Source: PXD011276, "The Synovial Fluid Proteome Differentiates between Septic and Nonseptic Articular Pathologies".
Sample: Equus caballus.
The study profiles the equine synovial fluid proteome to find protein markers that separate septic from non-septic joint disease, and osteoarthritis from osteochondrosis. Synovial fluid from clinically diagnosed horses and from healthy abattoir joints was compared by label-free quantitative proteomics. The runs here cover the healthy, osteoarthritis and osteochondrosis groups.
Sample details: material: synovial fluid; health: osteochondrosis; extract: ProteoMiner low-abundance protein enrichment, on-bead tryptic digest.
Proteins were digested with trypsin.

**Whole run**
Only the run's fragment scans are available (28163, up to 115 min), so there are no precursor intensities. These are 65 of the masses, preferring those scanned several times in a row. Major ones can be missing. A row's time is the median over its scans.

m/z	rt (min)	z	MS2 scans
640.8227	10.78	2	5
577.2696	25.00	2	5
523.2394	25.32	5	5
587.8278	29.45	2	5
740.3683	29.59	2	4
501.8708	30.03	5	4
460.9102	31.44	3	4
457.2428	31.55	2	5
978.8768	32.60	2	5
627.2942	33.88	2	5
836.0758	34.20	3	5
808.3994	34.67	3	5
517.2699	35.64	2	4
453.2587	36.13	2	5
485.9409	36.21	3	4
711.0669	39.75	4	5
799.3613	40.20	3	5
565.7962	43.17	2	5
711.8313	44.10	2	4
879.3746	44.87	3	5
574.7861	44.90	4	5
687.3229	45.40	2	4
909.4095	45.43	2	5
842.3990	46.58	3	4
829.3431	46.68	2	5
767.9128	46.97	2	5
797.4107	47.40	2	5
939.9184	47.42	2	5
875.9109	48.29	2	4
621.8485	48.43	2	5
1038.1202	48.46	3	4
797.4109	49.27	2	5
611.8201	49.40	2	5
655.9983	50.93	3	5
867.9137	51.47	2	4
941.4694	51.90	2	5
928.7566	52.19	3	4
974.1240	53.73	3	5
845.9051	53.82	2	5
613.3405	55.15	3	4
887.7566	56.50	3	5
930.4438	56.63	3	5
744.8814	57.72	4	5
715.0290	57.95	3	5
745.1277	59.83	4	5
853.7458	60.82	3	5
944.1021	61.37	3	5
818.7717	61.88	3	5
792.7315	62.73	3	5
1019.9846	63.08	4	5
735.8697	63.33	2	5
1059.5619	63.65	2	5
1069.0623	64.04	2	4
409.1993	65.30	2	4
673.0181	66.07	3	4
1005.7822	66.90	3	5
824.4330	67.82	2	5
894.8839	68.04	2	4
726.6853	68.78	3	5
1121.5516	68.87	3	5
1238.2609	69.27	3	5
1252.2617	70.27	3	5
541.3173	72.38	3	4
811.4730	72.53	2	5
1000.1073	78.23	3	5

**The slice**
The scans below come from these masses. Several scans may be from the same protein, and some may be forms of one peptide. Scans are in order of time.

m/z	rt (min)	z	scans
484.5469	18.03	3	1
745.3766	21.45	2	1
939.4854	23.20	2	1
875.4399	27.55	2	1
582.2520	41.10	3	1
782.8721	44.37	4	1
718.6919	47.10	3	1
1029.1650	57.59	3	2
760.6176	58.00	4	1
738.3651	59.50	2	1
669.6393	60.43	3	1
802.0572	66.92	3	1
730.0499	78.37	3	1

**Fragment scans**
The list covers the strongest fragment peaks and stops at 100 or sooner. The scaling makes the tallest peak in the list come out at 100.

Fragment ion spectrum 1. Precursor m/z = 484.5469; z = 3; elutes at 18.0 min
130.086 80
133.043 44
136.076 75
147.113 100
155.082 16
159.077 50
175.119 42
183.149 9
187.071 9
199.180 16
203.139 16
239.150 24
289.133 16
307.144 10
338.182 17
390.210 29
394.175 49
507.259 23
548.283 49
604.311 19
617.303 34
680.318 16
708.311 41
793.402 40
Fragment assignments: y(1) +K = 147.113, y(2) +C(cam) = 307.144, y(3) +S = 394.175, y(4) +L = 507.259, y(5) +P = 604.311, b(2) +DA = 187.071, y(1)-NH3 = 130.086, y(2)-H2O = 289.133, a(2) = 159.077, GP internal = 155.082, imm(C(cam)) = 133.043
Proposed sequence: DAC(cam)KGDSGGPLSC(cam)K, 90%
Protein: Coagulation factor XI (F11, F6T3E4)

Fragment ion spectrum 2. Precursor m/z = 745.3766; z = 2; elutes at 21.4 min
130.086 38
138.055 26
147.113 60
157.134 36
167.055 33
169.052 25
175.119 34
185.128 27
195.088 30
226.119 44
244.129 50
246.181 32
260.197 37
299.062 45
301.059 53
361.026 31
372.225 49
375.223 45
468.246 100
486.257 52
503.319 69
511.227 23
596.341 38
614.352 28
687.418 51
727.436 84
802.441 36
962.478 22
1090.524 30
Fragment assignments: y(1) +K = 147.113, y(2) +V = 246.181, y(3) +E = 375.223, y(6) +GRV = 687.418, y(7) +N(deam) = 802.441, y(8) +C(cam) = 962.478, y(10) +GA = 1090.524, b(2) +LA = 185.128, y(1)-NH3 = 130.086, a(2) = 157.134
Proposed sequence: LAGGTGAC(cam)N(deam)GRVEVK, 70%; or LAGGTGAC(cam)NGR(cit)VEVK, 25%
The peaks do not settle the modification site.
Protein: CD5 molecule like (CD5L, A0A9L0TP99)

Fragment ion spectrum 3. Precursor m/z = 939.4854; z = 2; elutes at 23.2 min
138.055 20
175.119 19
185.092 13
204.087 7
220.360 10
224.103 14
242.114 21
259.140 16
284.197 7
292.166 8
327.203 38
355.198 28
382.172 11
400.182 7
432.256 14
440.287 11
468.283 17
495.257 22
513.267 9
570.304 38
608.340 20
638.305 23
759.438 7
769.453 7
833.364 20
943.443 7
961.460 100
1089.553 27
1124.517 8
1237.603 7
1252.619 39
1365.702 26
Fragment assignments: y(3) +ERK = 432.256, y(8) = 961.460, y(9) +K = 1089.553, y(10) +Y = 1252.619, y(11) +L = 1365.702, b(5) = 400.182, b(6) +I = 513.267, y(8)-H2O = 943.443, b(5)-H2O = 382.172, b(6)-H2O = 495.257, b(7)-H2O = 608.340, PS internal = 185.092, PSG-H2O internal = 224.103, PSG internal = 242.114, GIL internal = 284.197, YK internal = 292.166, PSGI internal = 355.198, PSGIL internal = 468.283
Proposed sequence: GTPSGILYKPSSEEERK, 90%
Protein: CD5 molecule like (CD5L, A0A9L0TP99)

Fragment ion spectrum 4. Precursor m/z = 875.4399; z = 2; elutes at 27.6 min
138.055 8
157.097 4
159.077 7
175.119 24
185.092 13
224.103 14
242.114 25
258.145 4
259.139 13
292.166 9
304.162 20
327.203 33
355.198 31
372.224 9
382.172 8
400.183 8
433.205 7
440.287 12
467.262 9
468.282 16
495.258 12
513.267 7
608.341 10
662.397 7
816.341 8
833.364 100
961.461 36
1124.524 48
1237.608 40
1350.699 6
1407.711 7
Compared with scan 3, the neutral mass is about 128.09 Da lighter. Shared peaks include scan 3's b(5) and b(6). Shifted by that mass: scan 3's y(3) to 304.162 (y(2) here), y(8) to 833.364 (y(7) here), y(9) to 961.461 (y(8) here), y(10) to 1124.524 (y(9) here), y(11) to 1237.608 (y(10) here).
Fragment assignments: y(1) +R = 175.119, y(2) +E = 304.162, y(3) +E = 433.205, y(7) = 833.364, y(8) +K = 961.461, y(9) +Y = 1124.524, y(10) +L = 1237.608, y(11) +I = 1350.699, y(12) +G = 1407.711, b(2) +GT = 159.077, b(5) +PSG = 400.183, b(6) +I = 513.267, y(7)-NH3 = 816.341, b(5)-H2O = 382.172, b(6)-H2O = 495.258, b(7)-H2O = 608.341, PS-CO internal = 157.097, PS internal = 185.092, PSG-H2O internal = 224.103, PSG internal = 242.114, SGI internal = 258.145, YK internal = 292.166, PSGI internal = 355.198, PSGIL internal = 468.282
Proposed sequence: GTPSGILYKPSSEEER, 99%
Protein: CD5 molecule like (CD5L, A0A9L0TP99)

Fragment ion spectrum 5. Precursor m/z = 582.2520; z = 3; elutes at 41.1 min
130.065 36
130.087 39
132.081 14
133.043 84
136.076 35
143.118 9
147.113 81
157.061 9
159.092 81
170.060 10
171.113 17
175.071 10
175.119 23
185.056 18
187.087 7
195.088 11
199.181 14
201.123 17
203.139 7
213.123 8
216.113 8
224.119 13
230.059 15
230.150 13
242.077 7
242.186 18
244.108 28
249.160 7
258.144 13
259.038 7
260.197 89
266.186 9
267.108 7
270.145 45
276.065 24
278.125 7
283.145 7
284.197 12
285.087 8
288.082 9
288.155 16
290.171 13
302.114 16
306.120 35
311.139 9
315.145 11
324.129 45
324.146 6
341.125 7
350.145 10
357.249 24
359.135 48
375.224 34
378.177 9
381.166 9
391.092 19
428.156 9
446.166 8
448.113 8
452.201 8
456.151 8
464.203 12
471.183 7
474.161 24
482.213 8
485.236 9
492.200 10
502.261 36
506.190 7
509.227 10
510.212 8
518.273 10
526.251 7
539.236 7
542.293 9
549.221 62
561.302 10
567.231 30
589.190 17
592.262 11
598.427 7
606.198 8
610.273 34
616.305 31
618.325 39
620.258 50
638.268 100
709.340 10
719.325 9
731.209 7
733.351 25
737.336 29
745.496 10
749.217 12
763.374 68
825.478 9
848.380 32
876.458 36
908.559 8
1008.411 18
Fragment assignments: y(1) +K = 147.113, y(2) +I = 260.197, y(3) +D = 375.224, y(4) +W = 561.302, y(5) +G = 618.325, y(6) +D = 733.351, y(7) +D = 848.380, y(8) +C(cam) = 1008.411, b(3) +EGH = 324.129, b(4) +W = 510.212, b(5) +G = 567.231, b(6) +A = 638.268, b(7) +V = 737.336, y(1)-NH3 = 130.087, y(2)-H2O = 242.186, b(3)-H2O = 306.120, b(4)-H2O = 492.200, b(5)-H2O = 549.221, b(6)-H2O = 620.258, b(7)-H2O = 719.325, a(4) = 482.213, a(5) = 539.236, a(6) = 610.273, a(7) = 709.340, AV-CO internal = 143.118, AV internal = 171.113, GH internal = 195.088, WG-CO internal = 216.113, WG internal = 244.108, C(cam)D internal = 276.065, DDG internal = 288.082, WD internal = 302.114, WGA internal = 315.145, HW internal = 324.146, DGW internal = 359.135, GHW internal = 381.166, C(cam)DD internal = 391.092, C(cam)DDG internal = 448.113, HWGA internal = 452.201, DDGW internal = 474.161, imm(C(cam)) = 133.043, imm(W) = 159.092
Proposed sequence: EGHWGAVC(cam)DDGWDIK, 99%
Protein: CD5 molecule like (CD5L, A0A9L0TP99)

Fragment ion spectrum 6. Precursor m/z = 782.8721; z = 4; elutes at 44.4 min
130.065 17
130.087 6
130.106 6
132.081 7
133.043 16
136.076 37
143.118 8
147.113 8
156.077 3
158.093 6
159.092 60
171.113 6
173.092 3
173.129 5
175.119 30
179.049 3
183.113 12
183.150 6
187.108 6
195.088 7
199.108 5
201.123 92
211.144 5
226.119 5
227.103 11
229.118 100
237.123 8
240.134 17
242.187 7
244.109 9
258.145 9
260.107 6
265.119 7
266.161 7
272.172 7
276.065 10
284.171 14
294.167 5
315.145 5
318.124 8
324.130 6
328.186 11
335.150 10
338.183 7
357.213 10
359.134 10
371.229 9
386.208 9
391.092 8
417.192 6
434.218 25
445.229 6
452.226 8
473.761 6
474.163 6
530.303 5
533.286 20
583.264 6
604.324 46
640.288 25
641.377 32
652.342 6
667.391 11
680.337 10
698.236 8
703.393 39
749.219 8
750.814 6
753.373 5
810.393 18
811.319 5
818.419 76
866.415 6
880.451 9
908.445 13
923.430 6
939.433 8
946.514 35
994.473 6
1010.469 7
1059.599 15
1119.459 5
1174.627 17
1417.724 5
Fragment assignments: y(1) +R = 175.119, y(2) +C(cam) = 335.150, y(3) +V = 434.218, y(4) +V = 533.286, y(5) +A = 604.324, y(6) +V = 703.393, y(7) +D = 818.419, y(8) +K = 946.514, y(8)^2+ = 473.761, y(9) +I = 1059.599, y(9)^2+ = 530.303, y(10) +D = 1174.627, y(12) +GW = 1417.724, y(26)^3+ = 1010.469, b(2) +VE = 229.118, b(3) +V = 328.186, b(8) = 908.445, y(1)-NH3 = 158.093, y(2)-NH3 = 318.124, y(3)-NH3 = 417.192, b(7)-H2O = 753.373, a(2) = 201.123, a(8) = 880.451, AV-CO internal = 143.118, AV internal = 171.113, GH internal = 195.088, EK-H2O internal = 240.134, IK internal = 242.187, WG internal = 244.109, EK internal = 258.145, VC(cam) internal = 260.107, C(cam)D internal = 276.065, WGA internal = 315.145, EGH internal = 324.130, VEK internal = 357.213, DGW internal = 359.134, C(cam)DD internal = 391.092, KEGH internal = 452.226, DDGW internal = 474.163, imm(C(cam)) = 133.043, imm(W) = 159.092
Proposed sequence: VEVEKEGHWGAVC(cam)DDGWDIKDVAVVC(cam)R, 99%
Protein: CD5 molecule like (CD5L, A0A9L0TP99)

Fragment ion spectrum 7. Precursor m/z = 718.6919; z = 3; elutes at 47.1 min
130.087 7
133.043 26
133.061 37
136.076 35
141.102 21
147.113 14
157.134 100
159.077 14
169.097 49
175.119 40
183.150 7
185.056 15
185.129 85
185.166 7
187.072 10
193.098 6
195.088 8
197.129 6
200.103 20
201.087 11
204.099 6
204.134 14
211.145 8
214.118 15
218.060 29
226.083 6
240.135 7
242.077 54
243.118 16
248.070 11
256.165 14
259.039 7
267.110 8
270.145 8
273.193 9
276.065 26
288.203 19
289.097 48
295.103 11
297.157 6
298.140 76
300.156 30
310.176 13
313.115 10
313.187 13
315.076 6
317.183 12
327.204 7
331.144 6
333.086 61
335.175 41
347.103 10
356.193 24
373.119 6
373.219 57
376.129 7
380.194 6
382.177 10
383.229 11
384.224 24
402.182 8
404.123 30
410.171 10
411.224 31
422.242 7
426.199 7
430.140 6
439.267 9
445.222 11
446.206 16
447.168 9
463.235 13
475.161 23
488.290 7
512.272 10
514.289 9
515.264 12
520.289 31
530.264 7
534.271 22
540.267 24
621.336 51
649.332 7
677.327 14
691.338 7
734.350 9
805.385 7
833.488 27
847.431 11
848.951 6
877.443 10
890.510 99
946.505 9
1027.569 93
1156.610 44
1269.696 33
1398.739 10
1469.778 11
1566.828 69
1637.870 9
Fragment assignments: y(1) +R = 175.119, y(3) +PT = 373.219, y(4) +F = 520.289, y(5) +T = 621.336, y(7) +LV = 833.488, y(8) +G = 890.510, y(9) +H = 1027.569, y(9)^2+ = 514.289, y(10) +E = 1156.610, y(11) +L = 1269.696, y(12) +E = 1398.739, y(13) +A = 1469.778, y(14) +P = 1566.828, y(15) +A = 1637.870, b(2) +IA = 185.129, b(3) +D = 300.156, y(3)-NH3 = 356.193, a(2) = 157.134, APA internal = 240.135, C(cam)GA internal = 289.097, GAPA internal = 297.157, PAE internal = 298.140, DC(cam)G internal = 333.086, ADC(cam) internal = 347.103, LEH internal = 380.194, ADC(cam)G internal = 404.123, PAEL internal = 411.224, PAELE internal = 540.267, PAELEH internal = 677.327, imm(C(cam)) = 133.043
Proposed sequence: IADC(cam)GAPAELEHGLVTFPTR, 99%
Protein: Complement C1s subcomponent (MASP1, A0A3Q2HA46)

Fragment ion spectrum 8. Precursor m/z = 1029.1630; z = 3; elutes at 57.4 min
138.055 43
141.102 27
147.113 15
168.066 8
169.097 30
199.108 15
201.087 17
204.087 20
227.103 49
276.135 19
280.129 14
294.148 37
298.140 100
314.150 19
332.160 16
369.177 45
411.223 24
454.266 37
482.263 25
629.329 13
Fragment assignments: y(1) +K = 147.113, y(2) +M(ox) = 294.148, b(2) +AP = 169.097, b(3) +E = 298.140, b(4) +A = 369.177, b(5) +L = 482.263, b(6) +F = 629.329, y(2)-H2O = 276.135, b(3)-H2O = 280.129, a(2) = 141.102, a(5) = 454.266, PE-CO internal = 199.108, EA internal = 201.087, PE internal = 227.103, PSF-H2O internal = 314.150, PSF internal = 332.160, PEAL internal = 411.223
Proposed sequence: APEALFQPSFLGMESSGIHETTFNSIM(ox)K, 60%; or APEALFQPSFLGM(ox)ESSGIHETTFNSIMK, 30%
The peaks do not settle the modification site.
Protein: a variant or close relative of Actin, cytoplasmic 1 (ACTB, P60708)

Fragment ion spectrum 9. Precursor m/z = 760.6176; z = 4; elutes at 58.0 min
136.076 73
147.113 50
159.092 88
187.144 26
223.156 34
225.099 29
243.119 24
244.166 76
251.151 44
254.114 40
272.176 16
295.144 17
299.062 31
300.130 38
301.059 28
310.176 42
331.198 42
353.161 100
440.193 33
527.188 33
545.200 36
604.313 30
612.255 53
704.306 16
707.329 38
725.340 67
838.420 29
Fragment assignments: y(1) +K = 147.113, y(2) +P = 244.166, y(3) +S = 331.198, y(11)^3+ = 440.193, b(2) +HL = 251.151, b(6) = 612.255, b(7) +I = 725.340, b(8) +I = 838.420, b(5)-H2O^2+ = 254.114, b(7)-H2O = 707.329, a(2) = 223.156, GNQ internal = 300.130, imm(W) = 159.092
Proposed sequence: HLC(cam)GGSIIGNQWILTAAHC(cam)FDEVESPK, 90%
Protein: Coagulation factor XI (F11, F6T3E4)

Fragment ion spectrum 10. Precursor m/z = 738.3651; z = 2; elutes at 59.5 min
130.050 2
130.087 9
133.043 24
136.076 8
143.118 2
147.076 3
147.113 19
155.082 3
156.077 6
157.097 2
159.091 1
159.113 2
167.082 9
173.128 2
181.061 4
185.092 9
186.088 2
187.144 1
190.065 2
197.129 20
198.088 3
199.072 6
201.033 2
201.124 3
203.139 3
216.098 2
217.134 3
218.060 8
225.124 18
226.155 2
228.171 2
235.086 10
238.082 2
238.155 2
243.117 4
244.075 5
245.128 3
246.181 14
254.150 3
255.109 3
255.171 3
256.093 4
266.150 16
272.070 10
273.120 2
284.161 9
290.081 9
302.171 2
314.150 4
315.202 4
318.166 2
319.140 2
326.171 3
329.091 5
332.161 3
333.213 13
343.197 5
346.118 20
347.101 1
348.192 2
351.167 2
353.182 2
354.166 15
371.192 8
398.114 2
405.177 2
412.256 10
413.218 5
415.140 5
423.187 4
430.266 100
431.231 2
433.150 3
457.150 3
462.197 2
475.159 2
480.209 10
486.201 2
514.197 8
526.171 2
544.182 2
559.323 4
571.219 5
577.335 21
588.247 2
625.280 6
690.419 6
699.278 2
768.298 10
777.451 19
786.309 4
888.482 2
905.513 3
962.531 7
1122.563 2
Fragment assignments: y(1) +K = 147.113, y(2) +V = 246.181, y(3) +S = 333.213, y(4) +P = 430.266, y(5) +F = 577.335, y(6) +L = 690.419, y(7) +S = 777.451, y(8) +Q = 905.513, y(9) +G = 962.531, y(10) +C(cam) = 1122.563, b(2) +(pyro)-QL = 225.124, b(3) +E = 354.166, b(4) +C(cam) = 514.197, b(5) +G = 571.219, b(6) +Q = 699.278, b(7) +S = 786.309, y(1)-NH3 = 130.087, y(2)-H2O = 228.171, y(3)-H2O = 315.202, y(4)-H2O = 412.256, y(5)-H2O = 559.323, y(8)-NH3 = 888.482, b(7)-H2O = 768.298, a(2) = 197.129, a(3) = 326.171, a(4) = 486.201, PS-CO internal = 157.097, PS-H2O internal = 167.082, SL-CO internal = 173.128, PS internal = 185.092, GQ internal = 186.088, C(cam)G-CO internal = 190.065, QS-H2O internal = 198.088, SL internal = 201.124, QS internal = 216.098, FP-CO internal = 217.134, C(cam)G internal = 218.060, FP internal = 245.128, GQS-H2O internal = 255.109, PSV-H2O internal = 266.150, EC(cam)-H2O internal = 272.070, GQS internal = 273.120, PSV internal = 284.161, EC(cam) internal = 290.081, FPS-H2O internal = 314.150, EC(cam)G-H2O internal = 329.091, FPS internal = 332.161, C(cam)GQ internal = 346.118, EC(cam)G internal = 347.101, SLF internal = 348.192, FPSV internal = 431.231, C(cam)GQS internal = 433.150, EC(cam)GQ internal = 475.159, imm(C(cam)) = 133.043
Proposed sequence: (pyro)-QLEC(cam)GQSLFPSVK, 99%
Protein: CD5 molecule like (CD5L, A0A9L0TP99)

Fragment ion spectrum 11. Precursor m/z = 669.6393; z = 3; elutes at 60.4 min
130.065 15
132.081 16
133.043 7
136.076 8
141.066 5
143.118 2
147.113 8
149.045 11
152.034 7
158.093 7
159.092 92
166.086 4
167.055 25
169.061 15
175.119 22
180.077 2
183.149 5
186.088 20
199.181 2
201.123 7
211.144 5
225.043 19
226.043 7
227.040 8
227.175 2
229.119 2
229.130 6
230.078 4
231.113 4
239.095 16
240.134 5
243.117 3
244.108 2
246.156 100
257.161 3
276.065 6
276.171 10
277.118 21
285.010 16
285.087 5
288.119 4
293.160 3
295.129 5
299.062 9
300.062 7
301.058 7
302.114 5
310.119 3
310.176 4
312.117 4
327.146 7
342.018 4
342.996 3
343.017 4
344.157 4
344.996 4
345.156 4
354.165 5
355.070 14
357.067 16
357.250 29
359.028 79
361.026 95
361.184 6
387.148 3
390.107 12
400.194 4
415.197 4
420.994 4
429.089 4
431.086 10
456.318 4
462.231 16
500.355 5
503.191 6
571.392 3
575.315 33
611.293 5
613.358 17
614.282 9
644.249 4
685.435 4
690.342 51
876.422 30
Fragment assignments: y(1) +R = 175.119, y(2) +A = 246.156, y(3) +D = 361.184, y(4) +T = 462.231, y(5) +L = 575.315, y(6) +D = 690.342, y(7) +W = 876.422, b(2) +GQ = 186.088, y(2)-NH3 = 229.130, y(3)-NH3 = 344.157, b(2)-NH3 = 169.061, b(6)-H2O = 611.293, a(2) = 158.093, TDA internal = 288.119, WGT-H2O internal = 327.146, WGT internal = 345.156, C(cam)DN internal = 390.107, LWD internal = 415.197, C(cam)DNL internal = 503.191, imm(C(cam)) = 133.043, imm(W) = 159.092
Proposed sequence: GQWGTVC(cam)DNLWDLTDAR, 99%
Protein: Galectin-3-binding protein (LGALS3BP, A0A3Q2I8H8)

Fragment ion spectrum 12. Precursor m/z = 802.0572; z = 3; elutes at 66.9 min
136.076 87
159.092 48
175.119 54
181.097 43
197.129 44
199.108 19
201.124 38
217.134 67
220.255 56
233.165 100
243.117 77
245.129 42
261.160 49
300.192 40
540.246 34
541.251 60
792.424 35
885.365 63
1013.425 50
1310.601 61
Fragment assignments: y(1) +R = 175.119, y(6) = 885.365, y(7) +Q = 1013.425, y(10) +PTV = 1310.601, b(2) +FI = 261.160, a(2) = 233.165, PT-H2O internal = 181.097, PV internal = 197.129, PT internal = 199.108, IS internal = 201.124, imm(Y) = 136.076, imm(W) = 159.092
Proposed sequence: FISWSPVYLPTVQSC(cam)WNYR selected as M+1, 90%
Protein: Galectin-3-binding protein (LGALS3BP, A0A3Q2I8H8)

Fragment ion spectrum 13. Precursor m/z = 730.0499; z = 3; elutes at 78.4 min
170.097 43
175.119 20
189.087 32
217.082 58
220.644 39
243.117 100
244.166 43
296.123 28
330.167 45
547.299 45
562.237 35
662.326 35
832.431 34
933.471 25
Fragment assignments: y(1) +R = 175.119, y(4) +VWS = 547.299, y(5) +D = 662.326, y(7) +AV = 832.431, y(8) +T = 933.471, b(2) +SE = 217.082, b(3) +L = 330.167, a(2) = 189.087
Proposed sequence: SELAMPSELALLTAVDVWSR, 90%
Protein: Galectin-3-binding protein (LGALS3BP, A0A3Q2I8H8)

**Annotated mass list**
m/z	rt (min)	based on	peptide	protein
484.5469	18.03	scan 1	DAC(cam)KGDSGGPLSC(cam)K	F11
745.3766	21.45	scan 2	LAGGTGAC(cam)N(deam)GRVEVK (site uncertain)	CD5L
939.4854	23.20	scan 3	GTPSGILYKPSSEEERK	CD5L
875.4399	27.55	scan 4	GTPSGILYKPSSEEER	CD5L
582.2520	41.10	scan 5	EGHWGAVC(cam)DDGWDIK	CD5L
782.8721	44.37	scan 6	VEVEKEGHWGAVC(cam)DDGWDIKDVAVVC(cam)R	CD5L
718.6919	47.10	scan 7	IADC(cam)GAPAELEHGLVTFPTR	MASP1
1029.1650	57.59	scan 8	APEALFQPSFLGMESSGIHETTFNSIM(ox)K (site uncertain)	a variant or close relative of ACTB
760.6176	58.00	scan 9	HLC(cam)GGSIIGNQWILTAAHC(cam)FDEVESPK	F11
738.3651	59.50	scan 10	(pyro)-QLEC(cam)GQSLFPSVK	CD5L
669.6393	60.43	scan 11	GQWGTVC(cam)DNLWDLTDAR	LGALS3BP
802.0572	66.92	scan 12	FISWSPVYLPTVQSC(cam)WNYR selected as M+1	LGALS3BP
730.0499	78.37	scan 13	SELAMPSELALLTAVDVWSR	LGALS3BP

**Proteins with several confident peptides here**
- Scans 1 and 9: 2 peptides of Coagulation factor XI (F11, F6T3E4). These scans cover residues 414-440 and 569-582 of its 625 residues.
- Scans 2, 3, 4, 5, 6 and 10: 6 peptides of CD5 molecule like (CD5L, A0A9L0TP99). These scans cover residues 79-105, 114-130, 174-188 and 318-330 of its 389 residues.
- Scans 11, 12 and 13: 3 peptides of Galectin-3-binding protein (LGALS3BP, A0A3Q2I8H8). These scans cover residues 43-59, 311-330 and 457-475 of its 567 residues.